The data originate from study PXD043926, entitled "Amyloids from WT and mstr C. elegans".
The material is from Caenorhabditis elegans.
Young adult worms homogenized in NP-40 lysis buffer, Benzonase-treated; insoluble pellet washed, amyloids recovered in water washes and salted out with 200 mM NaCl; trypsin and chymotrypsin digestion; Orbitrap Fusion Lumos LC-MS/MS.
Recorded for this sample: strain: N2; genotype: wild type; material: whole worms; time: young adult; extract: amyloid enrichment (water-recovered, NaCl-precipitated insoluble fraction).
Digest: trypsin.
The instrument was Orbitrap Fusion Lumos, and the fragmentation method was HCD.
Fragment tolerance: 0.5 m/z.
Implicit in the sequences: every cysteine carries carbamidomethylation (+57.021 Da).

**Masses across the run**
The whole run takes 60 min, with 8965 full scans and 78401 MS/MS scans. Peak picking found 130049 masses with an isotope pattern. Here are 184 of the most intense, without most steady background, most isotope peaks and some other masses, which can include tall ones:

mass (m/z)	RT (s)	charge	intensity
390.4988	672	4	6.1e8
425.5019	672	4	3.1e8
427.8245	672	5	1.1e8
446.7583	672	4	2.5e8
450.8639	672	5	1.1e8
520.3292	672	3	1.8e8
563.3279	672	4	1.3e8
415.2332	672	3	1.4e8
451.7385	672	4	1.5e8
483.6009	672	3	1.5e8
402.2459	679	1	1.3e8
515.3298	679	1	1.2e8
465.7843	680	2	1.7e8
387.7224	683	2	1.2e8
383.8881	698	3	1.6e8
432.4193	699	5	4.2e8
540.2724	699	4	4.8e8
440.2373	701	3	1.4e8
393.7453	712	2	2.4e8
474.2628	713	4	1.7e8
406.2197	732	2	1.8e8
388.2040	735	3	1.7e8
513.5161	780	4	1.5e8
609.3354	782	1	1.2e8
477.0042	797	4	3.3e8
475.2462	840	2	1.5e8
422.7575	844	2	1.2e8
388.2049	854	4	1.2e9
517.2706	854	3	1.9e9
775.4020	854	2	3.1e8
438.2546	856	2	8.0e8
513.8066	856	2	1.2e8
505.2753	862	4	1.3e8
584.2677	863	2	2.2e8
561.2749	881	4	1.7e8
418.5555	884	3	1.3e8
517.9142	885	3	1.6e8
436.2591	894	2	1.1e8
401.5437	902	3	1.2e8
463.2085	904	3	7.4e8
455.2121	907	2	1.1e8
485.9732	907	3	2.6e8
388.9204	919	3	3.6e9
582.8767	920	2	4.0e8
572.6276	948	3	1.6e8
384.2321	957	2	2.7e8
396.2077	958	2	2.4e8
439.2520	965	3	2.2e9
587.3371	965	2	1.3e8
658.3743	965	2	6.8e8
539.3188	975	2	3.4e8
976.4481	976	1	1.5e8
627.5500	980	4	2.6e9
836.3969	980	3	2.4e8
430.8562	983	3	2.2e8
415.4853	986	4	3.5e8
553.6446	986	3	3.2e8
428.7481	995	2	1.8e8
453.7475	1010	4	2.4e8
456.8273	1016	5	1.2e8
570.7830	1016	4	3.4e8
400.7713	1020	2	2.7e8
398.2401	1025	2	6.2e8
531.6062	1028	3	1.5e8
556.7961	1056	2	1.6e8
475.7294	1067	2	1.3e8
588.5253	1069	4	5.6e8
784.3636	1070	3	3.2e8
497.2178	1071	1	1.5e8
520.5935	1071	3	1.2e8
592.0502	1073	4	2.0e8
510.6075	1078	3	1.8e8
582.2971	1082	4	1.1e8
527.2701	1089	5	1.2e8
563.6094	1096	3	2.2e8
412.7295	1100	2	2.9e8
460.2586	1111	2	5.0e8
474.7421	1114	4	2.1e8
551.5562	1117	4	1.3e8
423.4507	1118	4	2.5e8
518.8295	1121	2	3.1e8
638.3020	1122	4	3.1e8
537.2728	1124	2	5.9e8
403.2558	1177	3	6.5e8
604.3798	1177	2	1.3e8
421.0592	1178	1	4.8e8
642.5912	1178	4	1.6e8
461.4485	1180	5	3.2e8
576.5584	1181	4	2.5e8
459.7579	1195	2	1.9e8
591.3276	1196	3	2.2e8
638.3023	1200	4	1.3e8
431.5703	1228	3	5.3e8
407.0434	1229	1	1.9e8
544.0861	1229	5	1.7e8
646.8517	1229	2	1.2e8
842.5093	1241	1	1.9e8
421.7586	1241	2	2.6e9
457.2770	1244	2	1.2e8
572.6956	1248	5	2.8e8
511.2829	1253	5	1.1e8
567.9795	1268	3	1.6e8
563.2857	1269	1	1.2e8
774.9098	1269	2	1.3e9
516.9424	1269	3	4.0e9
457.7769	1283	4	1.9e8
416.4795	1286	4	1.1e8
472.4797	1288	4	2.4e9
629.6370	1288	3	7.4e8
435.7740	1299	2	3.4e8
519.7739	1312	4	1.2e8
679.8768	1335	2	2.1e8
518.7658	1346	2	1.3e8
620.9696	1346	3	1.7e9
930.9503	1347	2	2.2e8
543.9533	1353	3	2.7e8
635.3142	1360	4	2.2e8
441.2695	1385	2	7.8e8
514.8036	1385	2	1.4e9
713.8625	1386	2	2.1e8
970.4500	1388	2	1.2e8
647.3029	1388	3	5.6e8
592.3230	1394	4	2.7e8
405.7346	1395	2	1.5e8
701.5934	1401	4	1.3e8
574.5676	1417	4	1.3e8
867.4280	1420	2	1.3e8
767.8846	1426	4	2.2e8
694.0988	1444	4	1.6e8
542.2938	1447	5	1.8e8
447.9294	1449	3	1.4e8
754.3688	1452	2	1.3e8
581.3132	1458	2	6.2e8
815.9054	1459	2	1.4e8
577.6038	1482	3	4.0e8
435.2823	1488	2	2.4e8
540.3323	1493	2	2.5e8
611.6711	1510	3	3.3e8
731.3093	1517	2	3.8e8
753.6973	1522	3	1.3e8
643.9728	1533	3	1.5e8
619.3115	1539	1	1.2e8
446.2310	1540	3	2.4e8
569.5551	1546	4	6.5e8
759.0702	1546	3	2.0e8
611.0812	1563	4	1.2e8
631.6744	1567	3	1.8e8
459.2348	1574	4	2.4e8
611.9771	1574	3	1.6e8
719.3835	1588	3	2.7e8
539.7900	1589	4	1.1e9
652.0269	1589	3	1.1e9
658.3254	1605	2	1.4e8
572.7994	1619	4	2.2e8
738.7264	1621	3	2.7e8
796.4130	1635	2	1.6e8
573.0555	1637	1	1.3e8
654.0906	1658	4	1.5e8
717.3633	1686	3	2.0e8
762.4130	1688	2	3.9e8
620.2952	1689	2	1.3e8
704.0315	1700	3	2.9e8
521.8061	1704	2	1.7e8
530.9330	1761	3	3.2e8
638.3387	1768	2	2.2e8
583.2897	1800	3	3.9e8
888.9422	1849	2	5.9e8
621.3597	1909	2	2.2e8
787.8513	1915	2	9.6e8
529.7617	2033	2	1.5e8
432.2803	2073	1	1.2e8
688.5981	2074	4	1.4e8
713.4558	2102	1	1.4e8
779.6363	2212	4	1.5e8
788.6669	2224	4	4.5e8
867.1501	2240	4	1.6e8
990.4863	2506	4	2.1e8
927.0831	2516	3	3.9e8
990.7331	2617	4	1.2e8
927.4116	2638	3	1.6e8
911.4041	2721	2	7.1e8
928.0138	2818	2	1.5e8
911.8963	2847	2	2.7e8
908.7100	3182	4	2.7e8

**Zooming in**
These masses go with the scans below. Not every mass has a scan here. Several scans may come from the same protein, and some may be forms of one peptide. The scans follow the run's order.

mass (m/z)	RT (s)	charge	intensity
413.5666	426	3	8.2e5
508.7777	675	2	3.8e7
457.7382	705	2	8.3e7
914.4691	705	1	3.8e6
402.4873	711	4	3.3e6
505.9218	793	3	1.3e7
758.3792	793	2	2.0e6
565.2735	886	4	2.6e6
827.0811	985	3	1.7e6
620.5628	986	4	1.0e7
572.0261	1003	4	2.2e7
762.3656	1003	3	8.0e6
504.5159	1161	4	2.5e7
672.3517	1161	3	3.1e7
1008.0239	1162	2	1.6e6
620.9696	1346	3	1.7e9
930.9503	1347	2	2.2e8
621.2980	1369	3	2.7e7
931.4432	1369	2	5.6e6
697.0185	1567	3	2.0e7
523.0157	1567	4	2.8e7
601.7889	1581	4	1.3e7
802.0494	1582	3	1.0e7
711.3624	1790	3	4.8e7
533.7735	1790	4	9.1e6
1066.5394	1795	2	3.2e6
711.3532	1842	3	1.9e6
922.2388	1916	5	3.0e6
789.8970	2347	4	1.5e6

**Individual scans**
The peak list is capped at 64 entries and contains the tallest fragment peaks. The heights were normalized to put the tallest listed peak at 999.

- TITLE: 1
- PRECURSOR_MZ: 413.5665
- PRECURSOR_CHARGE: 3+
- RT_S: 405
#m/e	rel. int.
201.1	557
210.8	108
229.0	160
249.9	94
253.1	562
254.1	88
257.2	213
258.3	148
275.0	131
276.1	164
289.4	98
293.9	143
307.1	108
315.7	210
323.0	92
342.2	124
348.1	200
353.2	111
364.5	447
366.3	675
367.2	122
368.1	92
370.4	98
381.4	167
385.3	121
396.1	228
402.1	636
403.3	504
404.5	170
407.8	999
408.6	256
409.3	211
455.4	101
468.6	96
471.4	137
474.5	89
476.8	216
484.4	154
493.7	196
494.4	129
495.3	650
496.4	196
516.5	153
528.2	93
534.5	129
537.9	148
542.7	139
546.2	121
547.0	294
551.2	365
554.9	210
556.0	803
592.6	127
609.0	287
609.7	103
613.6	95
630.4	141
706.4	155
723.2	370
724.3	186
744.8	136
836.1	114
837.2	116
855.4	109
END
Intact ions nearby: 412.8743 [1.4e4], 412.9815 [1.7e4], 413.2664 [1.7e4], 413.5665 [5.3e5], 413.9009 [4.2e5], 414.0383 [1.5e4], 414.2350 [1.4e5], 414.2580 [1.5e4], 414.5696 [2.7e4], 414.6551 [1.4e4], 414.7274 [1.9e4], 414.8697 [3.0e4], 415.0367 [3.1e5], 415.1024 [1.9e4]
Shortlist:
  HDLENNLKKK [99%]
Source protein: Myosin-4 (unc-54, P02566)
Peak identities: b2+ (253.1), y2-H2O+ (257.2), y2+ (275.0), y5++ (315.7), b3+ (366.3), b3+ 13C (367.2), y3-H2O+ (385.3), parent-H2O+++ (407.8), b4+ (495.3), b4+ 13C (496.4), y4+ (516.5), b9++ (547.0), y9++ (551.2), y5+ (630.4), b6+ (723.2), b6+ 13C (724.3)

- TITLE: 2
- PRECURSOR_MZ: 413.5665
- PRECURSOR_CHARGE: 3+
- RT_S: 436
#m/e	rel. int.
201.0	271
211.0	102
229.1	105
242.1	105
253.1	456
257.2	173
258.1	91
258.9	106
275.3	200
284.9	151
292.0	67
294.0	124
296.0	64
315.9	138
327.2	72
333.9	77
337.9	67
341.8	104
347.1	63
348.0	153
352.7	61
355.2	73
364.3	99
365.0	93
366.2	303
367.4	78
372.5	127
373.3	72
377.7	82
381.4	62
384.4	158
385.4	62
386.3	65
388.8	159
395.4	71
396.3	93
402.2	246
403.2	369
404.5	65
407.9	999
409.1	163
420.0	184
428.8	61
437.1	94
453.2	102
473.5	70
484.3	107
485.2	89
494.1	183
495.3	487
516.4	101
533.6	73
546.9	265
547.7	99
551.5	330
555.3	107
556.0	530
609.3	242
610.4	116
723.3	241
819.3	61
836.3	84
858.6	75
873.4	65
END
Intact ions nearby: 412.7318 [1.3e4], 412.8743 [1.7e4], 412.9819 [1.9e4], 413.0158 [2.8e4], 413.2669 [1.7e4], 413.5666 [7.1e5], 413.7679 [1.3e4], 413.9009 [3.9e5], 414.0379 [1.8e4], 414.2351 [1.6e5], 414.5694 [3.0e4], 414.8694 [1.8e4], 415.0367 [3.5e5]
The same precursor as scan 1. Shared peaks include that scan's b3+, b4+, b6+, b9++, y2+, y4+, y5++ and y9++.
Shortlist:
  HDLENNLKKK [99%]
Source protein: Myosin-4 (unc-54, P02566)
Peak identities: b2+ (253.1), y2-H2O+ (257.2), y4++ (258.9), y2+ (275.3), y5++ (315.9), b3+ (366.2), y3-NH3+ (386.3), y3+ (403.2), parent-H2O+++ (407.9), y8++ (494.1), b4+ (495.3), y4+ (516.4), b9++ (546.9), y9++ (551.5), b5+ (609.3), b5+ 13C (610.4), b6+ (723.3)

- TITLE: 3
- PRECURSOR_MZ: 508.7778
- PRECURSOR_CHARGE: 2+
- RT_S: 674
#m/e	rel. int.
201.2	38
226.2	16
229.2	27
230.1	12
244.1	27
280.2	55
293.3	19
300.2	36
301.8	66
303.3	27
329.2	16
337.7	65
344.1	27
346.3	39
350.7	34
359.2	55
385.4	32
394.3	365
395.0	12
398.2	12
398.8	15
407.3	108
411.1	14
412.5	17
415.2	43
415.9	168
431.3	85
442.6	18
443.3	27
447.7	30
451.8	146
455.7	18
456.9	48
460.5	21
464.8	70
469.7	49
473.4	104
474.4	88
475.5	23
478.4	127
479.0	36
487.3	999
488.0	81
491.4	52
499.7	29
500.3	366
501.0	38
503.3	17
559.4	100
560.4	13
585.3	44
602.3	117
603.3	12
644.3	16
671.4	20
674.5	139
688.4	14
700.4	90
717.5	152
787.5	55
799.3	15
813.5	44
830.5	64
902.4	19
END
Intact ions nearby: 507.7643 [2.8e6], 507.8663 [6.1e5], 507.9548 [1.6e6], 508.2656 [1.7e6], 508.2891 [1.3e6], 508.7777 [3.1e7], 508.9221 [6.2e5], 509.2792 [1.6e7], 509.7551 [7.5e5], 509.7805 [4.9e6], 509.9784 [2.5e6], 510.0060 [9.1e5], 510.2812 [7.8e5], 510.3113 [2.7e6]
Shortlist:
  ADLDKQK(carb)R [80%]
Source protein: Myosin-4 (unc-54, P02566), if the peptide is right
Peak identities: b3+ (300.2), y4++ (301.8), y2+ (346.3), y5++ (359.2), b4+ (415.2), y6++ (415.9), y7++ (473.4), y4-NH3+ (585.3), y4+ (602.3), y4+ 13C (603.3), b6+ (671.4), y5-NH3+ (700.4), y5+ (717.5), y6-NH3+ (813.5), y6+ (830.5)

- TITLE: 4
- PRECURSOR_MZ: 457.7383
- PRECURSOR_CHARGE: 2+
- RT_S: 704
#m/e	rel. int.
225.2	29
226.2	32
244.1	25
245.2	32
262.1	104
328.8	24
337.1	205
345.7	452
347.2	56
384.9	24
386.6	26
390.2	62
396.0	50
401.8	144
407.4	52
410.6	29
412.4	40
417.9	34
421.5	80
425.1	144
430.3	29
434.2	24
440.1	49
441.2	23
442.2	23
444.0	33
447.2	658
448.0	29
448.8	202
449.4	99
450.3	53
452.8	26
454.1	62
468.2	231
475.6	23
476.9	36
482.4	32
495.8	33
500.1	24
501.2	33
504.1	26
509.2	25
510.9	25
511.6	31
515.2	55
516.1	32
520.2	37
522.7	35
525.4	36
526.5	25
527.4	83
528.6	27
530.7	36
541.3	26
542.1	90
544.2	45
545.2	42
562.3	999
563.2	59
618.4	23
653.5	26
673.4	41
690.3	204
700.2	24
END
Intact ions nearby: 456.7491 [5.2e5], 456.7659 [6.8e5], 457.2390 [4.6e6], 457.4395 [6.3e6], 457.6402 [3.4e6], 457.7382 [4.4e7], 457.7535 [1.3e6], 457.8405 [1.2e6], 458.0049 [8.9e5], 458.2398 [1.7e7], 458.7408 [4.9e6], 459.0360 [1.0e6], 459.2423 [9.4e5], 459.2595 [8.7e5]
Shortlist:
  (pyro)-QIKDGQSR [99%]
Source protein: Myosin-4 (unc-54, P02566)
Peak identities: y2-H2O+ (244.1), y2+ (262.1), y6++ (345.7), y3+ (390.2), y4+ (447.2), parent-H2O++ (448.8), b4+ (468.2), y5+ (562.3), y5+ 13C (563.2), y6+ (690.3)

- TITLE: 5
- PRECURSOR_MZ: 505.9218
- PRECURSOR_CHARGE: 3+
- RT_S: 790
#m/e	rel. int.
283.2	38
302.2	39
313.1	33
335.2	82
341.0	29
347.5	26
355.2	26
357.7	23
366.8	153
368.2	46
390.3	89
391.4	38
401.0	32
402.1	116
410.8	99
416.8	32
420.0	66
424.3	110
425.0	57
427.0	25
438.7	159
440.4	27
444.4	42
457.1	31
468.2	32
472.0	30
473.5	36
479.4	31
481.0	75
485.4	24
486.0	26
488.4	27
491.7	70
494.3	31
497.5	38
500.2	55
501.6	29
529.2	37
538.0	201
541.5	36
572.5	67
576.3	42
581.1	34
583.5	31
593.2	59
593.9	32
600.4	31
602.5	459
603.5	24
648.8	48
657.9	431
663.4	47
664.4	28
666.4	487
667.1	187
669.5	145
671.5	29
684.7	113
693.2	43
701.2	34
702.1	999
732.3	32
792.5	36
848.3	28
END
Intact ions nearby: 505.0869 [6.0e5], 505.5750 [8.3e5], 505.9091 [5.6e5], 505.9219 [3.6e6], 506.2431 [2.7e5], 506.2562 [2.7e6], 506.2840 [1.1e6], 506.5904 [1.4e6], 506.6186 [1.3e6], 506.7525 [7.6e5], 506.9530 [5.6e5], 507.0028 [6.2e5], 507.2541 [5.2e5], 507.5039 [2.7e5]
Shortlist:
  IAQENIDESGRQR [99%]
Source protein: Myosin-4 (unc-54, P02566)
Peak identities: b6++ (335.2), y6++ (366.8), y10+++ (402.1), y7++ or b4-H2O+ (424.3), y9++ (538.0), y10++ (602.5), y11++ (666.4), b6+ (669.5), y12++ (702.1), y6+ (732.3)

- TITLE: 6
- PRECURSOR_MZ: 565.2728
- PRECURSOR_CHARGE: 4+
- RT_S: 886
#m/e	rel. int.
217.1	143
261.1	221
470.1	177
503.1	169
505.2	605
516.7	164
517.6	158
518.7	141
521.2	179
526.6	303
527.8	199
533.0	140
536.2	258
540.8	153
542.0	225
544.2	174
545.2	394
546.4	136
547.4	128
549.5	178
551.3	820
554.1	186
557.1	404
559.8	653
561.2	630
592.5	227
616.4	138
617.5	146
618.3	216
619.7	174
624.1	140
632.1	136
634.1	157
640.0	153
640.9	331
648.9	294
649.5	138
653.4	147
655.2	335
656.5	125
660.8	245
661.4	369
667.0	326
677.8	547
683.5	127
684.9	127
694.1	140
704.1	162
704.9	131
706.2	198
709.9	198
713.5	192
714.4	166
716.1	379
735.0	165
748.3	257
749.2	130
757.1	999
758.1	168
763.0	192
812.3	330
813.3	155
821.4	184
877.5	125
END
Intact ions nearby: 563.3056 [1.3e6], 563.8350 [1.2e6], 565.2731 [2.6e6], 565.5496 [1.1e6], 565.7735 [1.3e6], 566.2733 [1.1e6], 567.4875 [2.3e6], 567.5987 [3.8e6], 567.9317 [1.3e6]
Shortlist:
  LM(ox)EDLQSEEDKGNHQNKVK [99%]
Source protein: Myosin-4 (unc-54, P02566)
Peak identities: b2+ (261.1), b4+ (505.2), y9++ (526.6), y5+ (616.4), b5+ (618.3), y11++ (648.9), y17+++ (667.0), y12++ (713.5), y18+++ (716.1), y13++ (757.1)

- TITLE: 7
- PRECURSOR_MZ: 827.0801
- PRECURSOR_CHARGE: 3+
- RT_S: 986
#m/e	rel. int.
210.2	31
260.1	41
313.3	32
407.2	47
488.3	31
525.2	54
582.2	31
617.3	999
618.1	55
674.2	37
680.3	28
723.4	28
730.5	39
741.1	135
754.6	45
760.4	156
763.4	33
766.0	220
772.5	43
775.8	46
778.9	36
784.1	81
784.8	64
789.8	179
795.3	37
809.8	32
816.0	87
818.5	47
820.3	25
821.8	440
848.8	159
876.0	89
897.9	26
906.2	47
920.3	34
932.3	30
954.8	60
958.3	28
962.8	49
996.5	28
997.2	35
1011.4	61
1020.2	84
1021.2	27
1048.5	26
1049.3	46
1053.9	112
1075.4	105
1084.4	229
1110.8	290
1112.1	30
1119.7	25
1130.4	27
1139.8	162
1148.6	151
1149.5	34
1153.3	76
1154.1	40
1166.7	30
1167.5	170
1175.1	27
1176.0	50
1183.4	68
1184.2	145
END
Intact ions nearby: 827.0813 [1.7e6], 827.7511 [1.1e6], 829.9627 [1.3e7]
Shortlist:
  IAQENIDESGRQRHDLENNLK [98%]
Source protein: Myosin-4 (unc-54, P02566)
Peak identities: y2+ (260.1), b3+ (313.3), y4+ (488.3), y5+ (617.3), y5+ 13C (618.1), y6+ (730.5), y19+++ (766.0), y13++ (784.1), y20+++ (789.8), y14++ (848.8), b17++ (996.5), b18++ (1053.9), y18-H2O++ or y18-NH3++ (1075.4), y18++ (1084.4), b19++ (1110.8), b20++ (1167.5)

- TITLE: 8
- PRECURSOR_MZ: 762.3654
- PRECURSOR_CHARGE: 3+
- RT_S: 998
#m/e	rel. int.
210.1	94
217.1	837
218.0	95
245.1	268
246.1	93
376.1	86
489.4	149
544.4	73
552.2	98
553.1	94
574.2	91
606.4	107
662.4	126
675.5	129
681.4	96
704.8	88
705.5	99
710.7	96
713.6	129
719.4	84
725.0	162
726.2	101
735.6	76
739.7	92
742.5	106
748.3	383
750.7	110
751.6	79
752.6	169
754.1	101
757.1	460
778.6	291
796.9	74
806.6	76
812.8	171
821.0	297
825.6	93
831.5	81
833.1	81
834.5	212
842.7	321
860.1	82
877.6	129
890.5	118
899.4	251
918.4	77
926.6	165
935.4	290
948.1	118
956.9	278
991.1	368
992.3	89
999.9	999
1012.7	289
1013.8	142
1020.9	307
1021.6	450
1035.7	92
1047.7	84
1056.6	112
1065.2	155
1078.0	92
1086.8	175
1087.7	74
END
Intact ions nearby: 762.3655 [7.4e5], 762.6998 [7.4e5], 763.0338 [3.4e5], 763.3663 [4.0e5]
Shortlist: no peptide assigned

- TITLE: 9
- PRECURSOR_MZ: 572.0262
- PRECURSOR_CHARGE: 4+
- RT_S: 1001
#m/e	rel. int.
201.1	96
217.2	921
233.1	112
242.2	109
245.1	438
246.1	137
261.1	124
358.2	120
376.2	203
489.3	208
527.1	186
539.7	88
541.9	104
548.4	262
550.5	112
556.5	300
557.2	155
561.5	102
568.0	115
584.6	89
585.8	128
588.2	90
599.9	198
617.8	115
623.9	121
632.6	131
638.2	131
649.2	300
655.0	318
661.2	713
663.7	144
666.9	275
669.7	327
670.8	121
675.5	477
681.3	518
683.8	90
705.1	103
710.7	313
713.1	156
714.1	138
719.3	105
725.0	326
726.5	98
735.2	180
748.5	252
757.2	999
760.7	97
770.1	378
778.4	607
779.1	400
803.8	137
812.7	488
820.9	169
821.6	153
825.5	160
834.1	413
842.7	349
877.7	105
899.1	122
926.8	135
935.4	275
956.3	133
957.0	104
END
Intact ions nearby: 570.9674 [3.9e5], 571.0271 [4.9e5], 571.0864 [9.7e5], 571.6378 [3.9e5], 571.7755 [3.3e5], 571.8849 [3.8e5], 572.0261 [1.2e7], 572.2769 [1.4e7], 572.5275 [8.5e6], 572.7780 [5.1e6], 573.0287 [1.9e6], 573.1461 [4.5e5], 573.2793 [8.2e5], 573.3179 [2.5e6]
Shortlist: unassigned

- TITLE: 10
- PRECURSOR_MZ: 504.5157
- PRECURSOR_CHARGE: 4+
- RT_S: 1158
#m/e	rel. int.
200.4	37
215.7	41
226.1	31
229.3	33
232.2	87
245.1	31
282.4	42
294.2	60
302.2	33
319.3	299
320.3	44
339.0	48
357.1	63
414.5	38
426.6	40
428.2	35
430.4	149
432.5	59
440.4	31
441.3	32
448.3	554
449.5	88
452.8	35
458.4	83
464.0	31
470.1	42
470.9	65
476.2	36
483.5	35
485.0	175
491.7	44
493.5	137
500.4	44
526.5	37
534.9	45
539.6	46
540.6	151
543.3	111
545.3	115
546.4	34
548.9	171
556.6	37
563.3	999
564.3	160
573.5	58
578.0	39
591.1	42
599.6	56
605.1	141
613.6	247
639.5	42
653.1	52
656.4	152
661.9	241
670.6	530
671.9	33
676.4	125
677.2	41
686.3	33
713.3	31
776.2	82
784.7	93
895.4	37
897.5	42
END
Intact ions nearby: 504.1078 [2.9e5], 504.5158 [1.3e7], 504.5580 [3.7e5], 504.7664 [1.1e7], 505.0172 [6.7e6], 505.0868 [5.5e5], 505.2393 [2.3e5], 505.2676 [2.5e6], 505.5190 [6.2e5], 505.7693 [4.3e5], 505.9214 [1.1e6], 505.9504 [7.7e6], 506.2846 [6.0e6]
Shortlist:
  KVEGELKIAQENIDESGR [99%]
Source protein: Myosin-4 (unc-54, P02566)
Peak identities: y2+ (232.2), y3-NH3+ (302.2), y3+ (319.3), y4+ (448.3), b9++ (485.0), b5+ (543.3), y5-H2O+ (545.3), y5-H2O+ 13C (546.4), b10++ (548.9), y5+ (563.3), y5+ 13C (564.3), b11++ (613.6), b6+ (656.4), b12++ (670.6), y6+ (676.4), y6+ 13C (677.2), b14++ (784.7)

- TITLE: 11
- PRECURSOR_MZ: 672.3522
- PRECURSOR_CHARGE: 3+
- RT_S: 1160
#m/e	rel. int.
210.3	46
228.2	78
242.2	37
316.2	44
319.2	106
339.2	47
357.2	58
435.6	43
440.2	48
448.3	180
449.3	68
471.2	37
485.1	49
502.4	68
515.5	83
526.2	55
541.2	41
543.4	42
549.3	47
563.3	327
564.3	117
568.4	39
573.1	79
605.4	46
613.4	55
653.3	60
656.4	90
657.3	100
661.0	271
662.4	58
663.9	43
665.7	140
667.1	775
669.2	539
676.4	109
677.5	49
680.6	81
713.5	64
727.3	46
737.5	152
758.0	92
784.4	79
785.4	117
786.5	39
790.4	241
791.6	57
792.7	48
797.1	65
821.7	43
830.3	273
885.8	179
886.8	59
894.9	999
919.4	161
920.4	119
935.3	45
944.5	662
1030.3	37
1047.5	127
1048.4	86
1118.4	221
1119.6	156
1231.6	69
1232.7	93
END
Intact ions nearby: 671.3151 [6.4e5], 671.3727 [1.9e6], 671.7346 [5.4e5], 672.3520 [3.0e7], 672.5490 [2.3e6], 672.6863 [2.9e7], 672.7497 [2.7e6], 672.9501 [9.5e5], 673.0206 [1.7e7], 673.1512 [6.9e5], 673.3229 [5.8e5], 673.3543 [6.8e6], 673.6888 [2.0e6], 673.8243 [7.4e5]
Same neutral mass as scan 10, in a different charge state and at about the same time. The peaks in common include that scan's b5+, b6+, b11++, y3+, y4+, y5+ and y6+.
Shortlist:
  KVEGELKIAQENIDESGR [99%]
Source protein: Myosin-4 (unc-54, P02566)
Peak identities: b2-H2O+ (210.3), b2+ (228.2), y3+ (319.2), b3-H2O+ (339.2), b3+ (357.2), y4+ (448.3), y9-H2O++ (515.5), b5-NH3+ (526.2), b5+ (543.4), y5+ (563.3), y5+ 13C (564.3), b11++ (613.4), b6+ (656.4), y6+ (676.4), y6+ 13C (677.5), y12++ (680.6), y7+ (790.4), y7+ 13C (791.6), y15++ (830.3), y16++ (894.9), y8+ (919.4), y8+ 13C (920.4), y17++ (944.5), y9+ (1047.5), y9+ 13C (1048.4), y10+ (1118.4), y11+ (1231.6)

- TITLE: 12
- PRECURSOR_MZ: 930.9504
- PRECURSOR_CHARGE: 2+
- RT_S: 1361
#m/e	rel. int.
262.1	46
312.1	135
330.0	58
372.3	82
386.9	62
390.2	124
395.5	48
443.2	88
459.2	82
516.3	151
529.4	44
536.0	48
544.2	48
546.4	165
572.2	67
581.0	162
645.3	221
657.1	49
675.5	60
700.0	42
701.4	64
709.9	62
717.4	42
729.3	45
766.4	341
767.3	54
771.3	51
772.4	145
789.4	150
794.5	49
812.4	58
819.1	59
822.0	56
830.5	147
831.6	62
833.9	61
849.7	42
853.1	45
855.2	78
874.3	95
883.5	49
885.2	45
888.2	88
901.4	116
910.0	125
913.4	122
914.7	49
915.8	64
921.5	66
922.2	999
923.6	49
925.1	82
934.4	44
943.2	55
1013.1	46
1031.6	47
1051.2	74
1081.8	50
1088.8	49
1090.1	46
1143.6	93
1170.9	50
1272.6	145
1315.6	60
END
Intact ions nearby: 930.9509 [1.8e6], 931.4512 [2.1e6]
Shortlist:
  ISELEEELENERQSR [99%]
Source protein: Myosin-4 (unc-54, P02566)
Peak identities: y2+ (262.1), b3-H2O+ (312.1), b3+ (330.0), y3-H2O+ (372.3), y3+ (390.2), b4+ (443.2), y8++ (516.3), y4-NH3+ (529.4), a5+ (544.2), y4+ (546.4), b5+ (572.2), y9++ (581.0), y10++ (645.3), y5+ (675.5), b6+ (701.4), y11++ (709.9), y12++ (766.4), y6-H2O+ (771.3), y6-NH3+ (772.4), y6+ (789.4), b7-H2O+ (812.4), b7+ (830.5), b7+ 13C (831.6), y14++ (874.3), y7-NH3+ (901.4), parent-H2O++ (922.2), y8+ (1031.6), y9-NH3+ (1143.6), y10-NH3+ (1272.6), b11+ (1315.6)

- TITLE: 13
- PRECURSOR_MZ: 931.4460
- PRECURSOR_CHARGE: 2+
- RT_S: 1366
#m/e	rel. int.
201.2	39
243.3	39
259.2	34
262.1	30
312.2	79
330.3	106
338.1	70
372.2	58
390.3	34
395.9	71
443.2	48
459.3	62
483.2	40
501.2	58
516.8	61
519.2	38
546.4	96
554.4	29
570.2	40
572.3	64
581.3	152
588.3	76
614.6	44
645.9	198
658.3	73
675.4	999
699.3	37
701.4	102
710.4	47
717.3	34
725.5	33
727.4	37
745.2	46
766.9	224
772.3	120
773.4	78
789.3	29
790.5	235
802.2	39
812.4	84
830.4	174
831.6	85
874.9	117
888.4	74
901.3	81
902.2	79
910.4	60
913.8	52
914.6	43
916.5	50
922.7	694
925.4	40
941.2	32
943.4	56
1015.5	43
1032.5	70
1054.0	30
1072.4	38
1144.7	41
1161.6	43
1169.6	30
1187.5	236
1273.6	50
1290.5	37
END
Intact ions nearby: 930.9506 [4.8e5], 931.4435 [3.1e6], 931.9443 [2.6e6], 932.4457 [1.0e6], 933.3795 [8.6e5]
Against scan 12, the neutral mass is about 0.99 Da heavier. The peaks in common include scan 12's b6+, b7+, y2+, y3+, y4+, y5+, y9++ and y11++.
Shortlist:
  ISELEEELEN(deam)ERQSR [99%]
Source protein: Myosin-4 (unc-54, P02566)
Peak identities: b2+ (201.2), y2+ (262.1), b3-H2O+ (312.2), b3+ (330.3), y3-H2O+ (372.2), y3+ (390.3), b4+ (443.2), y8++ (516.8), y4+ (546.4), b5-H2O+ (554.4), b5+ (572.3), y9++ (581.3), y10++ (645.9), y5-NH3+ (658.3), y5+ (675.4), b6+ (701.4), y11++ (710.4), y12++ (766.9), y6+ (790.5), b7-H2O+ (812.4), b7+ (830.4), y14++ (874.9), parent-H2O++ (922.7), b8-H2O+ (925.4), b8+ (943.4), y8-NH3+ (1015.5), y8+ (1032.5), y9+ (1161.6), b10-H2O+ (1169.6), b10+ (1187.5), y10-NH3+ (1273.6)

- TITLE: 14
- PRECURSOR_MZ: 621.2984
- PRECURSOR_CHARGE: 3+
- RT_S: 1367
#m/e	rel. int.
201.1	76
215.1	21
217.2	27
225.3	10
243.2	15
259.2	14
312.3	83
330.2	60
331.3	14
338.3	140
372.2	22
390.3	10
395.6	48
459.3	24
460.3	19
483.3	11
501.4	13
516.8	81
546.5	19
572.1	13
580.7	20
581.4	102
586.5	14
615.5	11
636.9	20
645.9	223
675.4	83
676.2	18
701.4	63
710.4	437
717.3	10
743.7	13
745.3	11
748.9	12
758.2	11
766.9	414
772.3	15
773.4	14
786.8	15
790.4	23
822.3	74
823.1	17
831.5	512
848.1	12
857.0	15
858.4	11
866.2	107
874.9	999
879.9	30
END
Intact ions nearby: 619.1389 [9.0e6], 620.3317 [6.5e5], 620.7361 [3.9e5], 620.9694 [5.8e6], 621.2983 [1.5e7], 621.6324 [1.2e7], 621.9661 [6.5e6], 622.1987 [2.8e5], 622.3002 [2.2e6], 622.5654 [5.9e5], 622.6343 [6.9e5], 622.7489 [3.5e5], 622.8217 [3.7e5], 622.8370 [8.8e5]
Same neutral mass as scan 13, in a different charge state and at about the same time. The peaks in common include that scan's y5+, y6+, y8++, y9++, y10++, y11++, y12++ and y14++.
Shortlist:
  ISELEEELEN(deam)ERQSR [99%]
Source protein: Myosin-4 (unc-54, P02566)
Peak identities: b2+ (201.1), b3-H2O+ (312.3), b3+ (330.2), y5++ (338.3), y3-H2O+ (372.2), y8++ (516.8), y9++ (581.4), y10-H2O++ (636.9), y10++ (645.9), y5+ (675.4), y5+ 13C (676.2), b6+ (701.4), y11++ (710.4), y12++ (766.9), y6+ (790.4), y13++ (831.5), y14-H2O++ (866.2), y14++ (874.9)

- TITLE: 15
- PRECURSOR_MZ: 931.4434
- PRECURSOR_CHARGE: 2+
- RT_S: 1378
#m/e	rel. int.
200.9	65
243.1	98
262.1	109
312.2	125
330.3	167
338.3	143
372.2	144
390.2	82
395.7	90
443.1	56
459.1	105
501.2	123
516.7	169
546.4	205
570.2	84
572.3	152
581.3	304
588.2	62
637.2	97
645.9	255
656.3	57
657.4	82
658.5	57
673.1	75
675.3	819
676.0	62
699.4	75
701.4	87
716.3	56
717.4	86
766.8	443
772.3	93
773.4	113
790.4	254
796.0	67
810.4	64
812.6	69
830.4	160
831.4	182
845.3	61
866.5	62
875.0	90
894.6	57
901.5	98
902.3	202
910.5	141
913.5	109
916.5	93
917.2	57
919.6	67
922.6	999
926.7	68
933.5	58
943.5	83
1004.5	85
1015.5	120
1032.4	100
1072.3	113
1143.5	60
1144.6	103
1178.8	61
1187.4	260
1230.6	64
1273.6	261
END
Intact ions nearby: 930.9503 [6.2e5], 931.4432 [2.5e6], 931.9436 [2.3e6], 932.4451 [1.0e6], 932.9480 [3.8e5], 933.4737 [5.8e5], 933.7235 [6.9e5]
The same neutral mass as scan 14, at another charge and at about the same time. The peaks in common include scan 14's y5+, y6+, y8++, y9++, y10++, y12++, y13++ and y14++.
Shortlist:
  ISELEEELEN(deam)ERQSR [99%]
Source protein: Myosin-4 (unc-54, P02566)
Peak identities: y2+ (262.1), b3-H2O+ (312.2), b3+ (330.3), y3-H2O+ (372.2), y3+ (390.2), b4+ (443.1), y8++ (516.7), y4+ (546.4), b5+ (572.3), y9++ (581.3), y10++ (645.9), y5-H2O+ (657.4), y5+ (675.3), b6+ (701.4), y12++ (766.8), y6-NH3+ (773.4), y6+ (790.4), b7+ (830.4), y13++ (831.4), y14++ (875.0), y7+ (919.6), parent-H2O++ (922.6), b8+ (943.5), y8-NH3+ (1015.5), y8+ (1032.4), y9-H2O+ (1143.5), b10+ (1187.4), y10-NH3+ (1273.6)

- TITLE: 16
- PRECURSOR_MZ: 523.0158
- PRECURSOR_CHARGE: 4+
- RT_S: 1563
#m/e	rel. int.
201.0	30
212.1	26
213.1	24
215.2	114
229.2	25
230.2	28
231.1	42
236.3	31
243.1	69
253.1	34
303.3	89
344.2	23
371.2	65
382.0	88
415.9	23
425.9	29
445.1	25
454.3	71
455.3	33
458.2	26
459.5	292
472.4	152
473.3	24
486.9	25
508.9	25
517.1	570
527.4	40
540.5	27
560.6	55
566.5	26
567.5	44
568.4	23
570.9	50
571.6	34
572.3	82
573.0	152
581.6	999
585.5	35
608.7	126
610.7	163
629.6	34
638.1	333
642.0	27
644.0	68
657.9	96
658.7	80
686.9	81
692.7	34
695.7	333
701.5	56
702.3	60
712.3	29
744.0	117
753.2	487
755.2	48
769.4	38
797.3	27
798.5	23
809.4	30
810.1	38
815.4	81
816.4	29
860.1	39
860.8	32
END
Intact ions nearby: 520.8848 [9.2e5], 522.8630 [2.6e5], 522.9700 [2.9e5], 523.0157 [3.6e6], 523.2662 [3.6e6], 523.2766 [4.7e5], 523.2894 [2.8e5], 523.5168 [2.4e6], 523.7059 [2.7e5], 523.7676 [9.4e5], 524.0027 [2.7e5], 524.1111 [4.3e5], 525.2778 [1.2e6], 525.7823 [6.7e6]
Shortlist:
  LEQTLDDLEDSLEREKR [99%]
Source protein: Myosin-4 (unc-54, P02566)
Peak identities: a2+ (215.2), b2+ (243.1), y2+ (303.3), b3+ (371.2), y7++ (459.5), b4+ (472.4), b4+ 13C (473.3), y8++ (517.1), y9-H2O++ (572.3), y9++ (581.6), y10++ (638.1), y11++ (695.7), y12-H2O++ (744.0), y12++ (753.2), b7+ (815.4), b7+ 13C (816.4), y14++ (860.1)

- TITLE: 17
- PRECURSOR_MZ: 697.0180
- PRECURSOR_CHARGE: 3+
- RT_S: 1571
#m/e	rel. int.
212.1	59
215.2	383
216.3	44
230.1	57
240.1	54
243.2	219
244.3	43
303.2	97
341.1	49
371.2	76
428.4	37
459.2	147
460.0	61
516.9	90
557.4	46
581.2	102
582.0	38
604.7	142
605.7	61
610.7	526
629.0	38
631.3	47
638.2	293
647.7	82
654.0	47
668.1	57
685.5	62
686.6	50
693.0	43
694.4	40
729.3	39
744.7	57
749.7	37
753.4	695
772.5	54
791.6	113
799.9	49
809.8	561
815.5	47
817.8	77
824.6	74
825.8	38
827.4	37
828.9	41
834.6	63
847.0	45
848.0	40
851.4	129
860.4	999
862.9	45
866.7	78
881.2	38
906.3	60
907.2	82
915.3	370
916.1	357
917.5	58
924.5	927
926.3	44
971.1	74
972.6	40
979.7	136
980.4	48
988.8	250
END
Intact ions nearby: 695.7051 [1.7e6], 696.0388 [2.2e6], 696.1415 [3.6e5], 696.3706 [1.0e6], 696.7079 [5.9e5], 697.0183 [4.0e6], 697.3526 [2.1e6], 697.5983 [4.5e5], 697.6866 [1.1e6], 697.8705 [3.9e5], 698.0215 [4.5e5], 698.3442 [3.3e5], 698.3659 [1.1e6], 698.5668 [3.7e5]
The same neutral mass as scan 16, in a different charge state and at about the same time. Recurring here: scan 16's b7+, y2+, y7++, y8++, y9++, y10++, y12++ and y14++.
Shortlist:
  LEQTLDDLEDSLEREKR [99%]
Source protein: Myosin-4 (unc-54, P02566)
Peak identities: a2+ (215.2), b2+ (243.2), y2+ (303.2), b3+ (371.2), y7++ (459.2), y8++ (516.9), y9++ (581.2), y10++ (638.2), y12++ (753.4), y13++ (809.8), b7+ (815.5), y14-H2O++ or y14-NH3++ (851.4), y14++ (860.4), y7+ (917.5), y16-H2O++ (979.7), y16++ (988.8)

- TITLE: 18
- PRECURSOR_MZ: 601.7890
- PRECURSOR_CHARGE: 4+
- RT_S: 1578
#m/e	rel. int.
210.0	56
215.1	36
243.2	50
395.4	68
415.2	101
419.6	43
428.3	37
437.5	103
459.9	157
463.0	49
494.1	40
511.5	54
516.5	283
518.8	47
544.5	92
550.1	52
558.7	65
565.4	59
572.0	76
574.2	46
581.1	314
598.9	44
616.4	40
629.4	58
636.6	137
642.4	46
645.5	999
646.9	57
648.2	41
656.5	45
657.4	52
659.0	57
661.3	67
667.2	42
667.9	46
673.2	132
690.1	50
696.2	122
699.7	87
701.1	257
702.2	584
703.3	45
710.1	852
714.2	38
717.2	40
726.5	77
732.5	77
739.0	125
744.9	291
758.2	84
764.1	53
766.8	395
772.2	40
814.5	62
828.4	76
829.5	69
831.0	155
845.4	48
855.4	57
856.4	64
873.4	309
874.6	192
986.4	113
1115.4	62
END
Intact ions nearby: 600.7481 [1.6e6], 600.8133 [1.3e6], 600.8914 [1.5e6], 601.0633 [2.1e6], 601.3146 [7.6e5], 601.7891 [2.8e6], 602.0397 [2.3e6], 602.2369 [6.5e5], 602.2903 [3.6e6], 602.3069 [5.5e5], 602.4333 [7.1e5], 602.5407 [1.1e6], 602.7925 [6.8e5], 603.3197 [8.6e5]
Relative to scan 12, the neutral mass is about 543.24 Da heavier. Recurring here: that scan's y8++, y9++, y10++, y11++ and y12++. Shifted by that mass: scan 12's b3+ to 873.4 (b8+ here), b4+ to 986.4 (b9+ here).
Shortlist:
  DGQSRISELEEELENERQSR [99%]
Source protein: Myosin-4 (unc-54, P02566)
Peak identities: b8++ (437.5), y7++ (459.9), y8++ (516.5), y9++ (581.1), y10++ (645.5), y16+++ (673.2), y17-H2O+++ (696.2), y11-H2O++ (701.1), y17+++ (702.2), y11++ (710.1), y18-H2O+++ or y18-NH3+++ (739.0), y18+++ (744.9), y12++ (766.8), y13++ (831.0), b8-H2O+ (855.4), b8+ (873.4), b9+ (986.4)

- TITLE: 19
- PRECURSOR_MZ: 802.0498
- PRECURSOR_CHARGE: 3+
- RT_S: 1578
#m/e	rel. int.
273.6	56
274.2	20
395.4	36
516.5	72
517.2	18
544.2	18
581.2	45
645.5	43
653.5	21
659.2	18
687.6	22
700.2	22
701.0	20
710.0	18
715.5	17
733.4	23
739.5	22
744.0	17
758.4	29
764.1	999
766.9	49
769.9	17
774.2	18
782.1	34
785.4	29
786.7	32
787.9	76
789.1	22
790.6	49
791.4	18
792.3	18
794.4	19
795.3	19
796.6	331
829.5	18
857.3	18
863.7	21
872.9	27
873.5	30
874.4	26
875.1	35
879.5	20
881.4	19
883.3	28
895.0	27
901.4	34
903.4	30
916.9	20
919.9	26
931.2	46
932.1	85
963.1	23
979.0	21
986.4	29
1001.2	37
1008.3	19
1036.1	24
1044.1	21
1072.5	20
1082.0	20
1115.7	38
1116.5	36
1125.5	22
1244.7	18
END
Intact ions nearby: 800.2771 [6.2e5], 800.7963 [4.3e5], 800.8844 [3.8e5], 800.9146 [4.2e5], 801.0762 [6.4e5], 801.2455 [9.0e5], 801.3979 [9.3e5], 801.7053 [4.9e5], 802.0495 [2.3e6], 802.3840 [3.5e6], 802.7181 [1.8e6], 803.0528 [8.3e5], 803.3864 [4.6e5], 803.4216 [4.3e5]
Shortlist:
  DGQSRISELEEELENERQSR [99%]
Source protein: Myosin-4 (unc-54, P02566)
Peak identities: y6++ (395.4), y10++ (645.5), b12++ (687.6), y19+++ (764.1), b8+ (873.5), y15++ (931.2)

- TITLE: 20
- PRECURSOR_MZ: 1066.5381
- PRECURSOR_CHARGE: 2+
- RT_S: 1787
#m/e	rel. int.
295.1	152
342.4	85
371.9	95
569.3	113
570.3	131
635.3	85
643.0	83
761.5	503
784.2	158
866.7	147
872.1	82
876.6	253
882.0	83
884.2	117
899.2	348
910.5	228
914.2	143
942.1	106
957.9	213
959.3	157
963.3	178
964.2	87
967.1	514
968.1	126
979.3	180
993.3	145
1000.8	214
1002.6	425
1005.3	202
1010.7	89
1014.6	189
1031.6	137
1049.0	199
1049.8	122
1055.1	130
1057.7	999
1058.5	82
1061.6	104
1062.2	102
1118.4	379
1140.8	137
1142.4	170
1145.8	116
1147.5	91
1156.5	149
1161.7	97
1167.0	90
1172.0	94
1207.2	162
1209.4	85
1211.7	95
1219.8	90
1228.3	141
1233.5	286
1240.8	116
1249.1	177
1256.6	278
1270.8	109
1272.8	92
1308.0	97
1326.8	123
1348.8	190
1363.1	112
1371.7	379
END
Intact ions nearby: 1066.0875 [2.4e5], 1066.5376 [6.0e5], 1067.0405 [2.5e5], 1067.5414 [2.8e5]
Shortlist:
  AKLEQTLDDLEDSLEREK [99%]
Source protein: Myosin-4 (unc-54, P02566)
Peak identities: b3-H2O+ (295.1), b5+ (570.3), y6+ (761.5), y7+ (876.6), b8+ (899.2), y15++ (910.5), y16++ (967.1), y8+ (1005.3), b9+ (1014.6), parent-H2O++ (1057.7), y9+ (1118.4), y10+ (1233.5), b11+ (1256.6), y11+ (1348.8), b12+ (1371.7)

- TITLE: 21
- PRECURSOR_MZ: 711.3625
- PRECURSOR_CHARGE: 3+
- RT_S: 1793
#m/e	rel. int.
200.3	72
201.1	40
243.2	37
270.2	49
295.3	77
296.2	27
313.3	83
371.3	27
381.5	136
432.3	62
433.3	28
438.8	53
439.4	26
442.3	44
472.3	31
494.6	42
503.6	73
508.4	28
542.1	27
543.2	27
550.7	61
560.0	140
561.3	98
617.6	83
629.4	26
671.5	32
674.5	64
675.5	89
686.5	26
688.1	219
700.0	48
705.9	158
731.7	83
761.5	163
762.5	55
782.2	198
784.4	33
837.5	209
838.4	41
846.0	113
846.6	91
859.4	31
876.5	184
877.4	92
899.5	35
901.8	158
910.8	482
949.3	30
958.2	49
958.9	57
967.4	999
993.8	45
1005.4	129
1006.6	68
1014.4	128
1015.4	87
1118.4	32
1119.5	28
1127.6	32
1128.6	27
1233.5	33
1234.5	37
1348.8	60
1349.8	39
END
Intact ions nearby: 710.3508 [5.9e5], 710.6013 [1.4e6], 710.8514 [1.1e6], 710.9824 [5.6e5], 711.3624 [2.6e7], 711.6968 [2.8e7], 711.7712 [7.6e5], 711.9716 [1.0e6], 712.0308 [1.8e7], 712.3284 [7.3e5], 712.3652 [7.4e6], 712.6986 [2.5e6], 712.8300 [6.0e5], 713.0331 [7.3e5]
Same neutral mass as scan 20, in a different charge state and at about the same time. Recurring here: that scan's b8+, b9+, y6+, y7+, y8+, y11+, y15++ and y16++.
Shortlist:
  AKLEQTLDDLEDSLEREK [99%]
Source protein: Myosin-4 (unc-54, P02566)
Peak identities: b2+ (200.3), b3-H2O+ (295.3), b3+ (313.3), y6++ (381.5), y3+ (432.3), y7++ (438.8), b4+ (442.3), y4-H2O+ (543.2), y9++ (560.0), y4+ (561.3), y10++ (617.6), b6+ (671.5), y5+ (674.5), b12++ (686.5), y17+++ (688.1), y12++ (731.7), y6+ (761.5), y6+ 13C (762.5), y13++ (782.2), b7+ (784.4), y14++ (846.0), y7-NH3+ (859.4), y7+ (876.5), y7+ 13C (877.4), b8+ (899.5), y15-H2O++ or y15-NH3++ (901.8), y15++ (910.8), y16++ (967.4), b17++ (993.8), y8+ (1005.4), y8+ 13C (1006.6), b9+ (1014.4), b9+ 13C (1015.4), b10+ (1127.6), b10+ 13C (1128.6), y11+ (1348.8), y11+ 13C (1349.8)

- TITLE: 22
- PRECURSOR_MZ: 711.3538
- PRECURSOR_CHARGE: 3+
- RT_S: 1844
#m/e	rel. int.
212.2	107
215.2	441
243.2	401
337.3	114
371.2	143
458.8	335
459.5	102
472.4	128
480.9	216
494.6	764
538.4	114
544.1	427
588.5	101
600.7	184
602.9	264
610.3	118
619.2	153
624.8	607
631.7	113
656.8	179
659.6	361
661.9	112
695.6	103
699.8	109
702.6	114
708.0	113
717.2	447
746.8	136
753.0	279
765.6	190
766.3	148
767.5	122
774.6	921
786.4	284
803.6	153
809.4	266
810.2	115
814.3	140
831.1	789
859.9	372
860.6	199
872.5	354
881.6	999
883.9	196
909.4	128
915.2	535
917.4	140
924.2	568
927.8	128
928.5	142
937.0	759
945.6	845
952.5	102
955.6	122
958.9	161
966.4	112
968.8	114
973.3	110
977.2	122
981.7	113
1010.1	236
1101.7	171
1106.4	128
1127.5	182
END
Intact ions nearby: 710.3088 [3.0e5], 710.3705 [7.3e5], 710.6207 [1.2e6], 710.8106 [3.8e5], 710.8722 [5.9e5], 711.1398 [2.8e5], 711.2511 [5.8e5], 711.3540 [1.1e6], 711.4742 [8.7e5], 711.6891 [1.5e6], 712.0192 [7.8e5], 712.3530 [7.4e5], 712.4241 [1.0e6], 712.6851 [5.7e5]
Shortlist: unassigned

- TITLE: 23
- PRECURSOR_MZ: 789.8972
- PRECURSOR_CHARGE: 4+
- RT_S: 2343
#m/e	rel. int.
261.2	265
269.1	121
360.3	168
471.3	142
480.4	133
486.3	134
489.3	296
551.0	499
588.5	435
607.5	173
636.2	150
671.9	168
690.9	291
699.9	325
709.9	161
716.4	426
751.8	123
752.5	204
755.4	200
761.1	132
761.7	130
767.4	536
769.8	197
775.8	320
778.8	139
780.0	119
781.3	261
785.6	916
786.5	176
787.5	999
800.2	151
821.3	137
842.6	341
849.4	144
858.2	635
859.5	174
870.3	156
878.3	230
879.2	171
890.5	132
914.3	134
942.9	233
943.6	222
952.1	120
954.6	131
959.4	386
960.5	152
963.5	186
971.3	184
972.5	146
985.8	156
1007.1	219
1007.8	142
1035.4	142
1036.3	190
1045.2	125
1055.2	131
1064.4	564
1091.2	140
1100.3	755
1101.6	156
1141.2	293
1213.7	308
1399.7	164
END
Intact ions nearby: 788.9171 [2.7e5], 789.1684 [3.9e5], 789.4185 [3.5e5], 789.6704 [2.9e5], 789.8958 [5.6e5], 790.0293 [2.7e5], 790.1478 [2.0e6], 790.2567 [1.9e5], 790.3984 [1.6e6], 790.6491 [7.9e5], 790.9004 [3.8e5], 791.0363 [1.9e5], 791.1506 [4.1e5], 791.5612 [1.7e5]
Shortlist:
  SDLQRELEELGEKLDEQGGATAAQVEVNK [99%]
Source protein: Myosin-4 (unc-54, P02566)
Peak identities: y2+ (261.2), y3+ (360.3), y4-H2O+ (471.3), y9++ (480.4), b8++ (486.3), y4+ (489.3), b9++ (551.0), y5+ (588.5), b10++ (607.5), b11++ (636.2), b17+++ (671.9), b18+++ (690.9), b19+++ (709.9), y6+ (716.4), b21+++ (767.4), parent-H2O++++ (785.6), y7+ (787.5), b14++ (821.3), b7+ (842.6), y8+ (858.2), b15++ (878.3), b16++ (942.9), b8-NH3+ (954.6), y9+ (959.4), y9+ 13C (960.5), b8+ (971.3), y27+++ (985.8), b17++ (1007.1), b18++ (1035.4), b19-H2O++ (1055.2), b19++ (1064.4), b21-H2O++ (1141.2), b10+ (1213.7), b12+ (1399.7)

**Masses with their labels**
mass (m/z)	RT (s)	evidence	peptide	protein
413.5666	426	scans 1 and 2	HDLENNLKKK	unc-54
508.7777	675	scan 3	ADLDKQK(carb)R (uncertain)	unc-54, if the peptide is right
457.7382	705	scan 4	(pyro)-QIKDGQSR	unc-54
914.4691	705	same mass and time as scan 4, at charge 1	(pyro)-QIKDGQSR	unc-54
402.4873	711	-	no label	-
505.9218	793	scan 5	IAQENIDESGRQR	unc-54
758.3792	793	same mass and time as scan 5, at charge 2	IAQENIDESGRQR	unc-54
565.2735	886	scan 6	LM(ox)EDLQSEEDKGNHQNKVK	unc-54
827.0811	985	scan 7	IAQENIDESGRQRHDLENNLK	unc-54
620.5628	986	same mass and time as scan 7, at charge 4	IAQENIDESGRQRHDLENNLK	unc-54
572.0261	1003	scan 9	no label	-
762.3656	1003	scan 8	no label	-
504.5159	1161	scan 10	KVEGELKIAQENIDESGR	unc-54
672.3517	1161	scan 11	KVEGELKIAQENIDESGR	unc-54
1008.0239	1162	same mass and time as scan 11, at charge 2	KVEGELKIAQENIDESGR	unc-54
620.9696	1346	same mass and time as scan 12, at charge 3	ISELEEELENERQSR	unc-54
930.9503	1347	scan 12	ISELEEELENERQSR	unc-54
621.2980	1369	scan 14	ISELEEELEN(deam)ERQSR	unc-54
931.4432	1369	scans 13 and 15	ISELEEELEN(deam)ERQSR	unc-54
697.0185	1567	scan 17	LEQTLDDLEDSLEREKR	unc-54
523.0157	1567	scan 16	LEQTLDDLEDSLEREKR	unc-54
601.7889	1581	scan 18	DGQSRISELEEELENERQSR	unc-54
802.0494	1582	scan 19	DGQSRISELEEELENERQSR	unc-54
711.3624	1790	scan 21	AKLEQTLDDLEDSLEREK	unc-54
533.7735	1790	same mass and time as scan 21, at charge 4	AKLEQTLDDLEDSLEREK	unc-54
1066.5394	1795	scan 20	AKLEQTLDDLEDSLEREK	unc-54
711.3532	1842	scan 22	no label	-
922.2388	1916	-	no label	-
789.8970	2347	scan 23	SDLQRELEELGEKLDEQGGATAAQVEVNK	unc-54

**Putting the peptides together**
- Scans 1, 2, 4, 5, 6, 7, 10, 11, 12, 13, 14, 15, 16, 17, 18, 19, 20, 21 and 23: 11 peptides of Myosin-4 (unc-54, P02566). These scans cover residues 1015-1052, 1063-1092, 1116-1138 and 1146-1174 of its 1963 residues. Scan 3 may belong here too.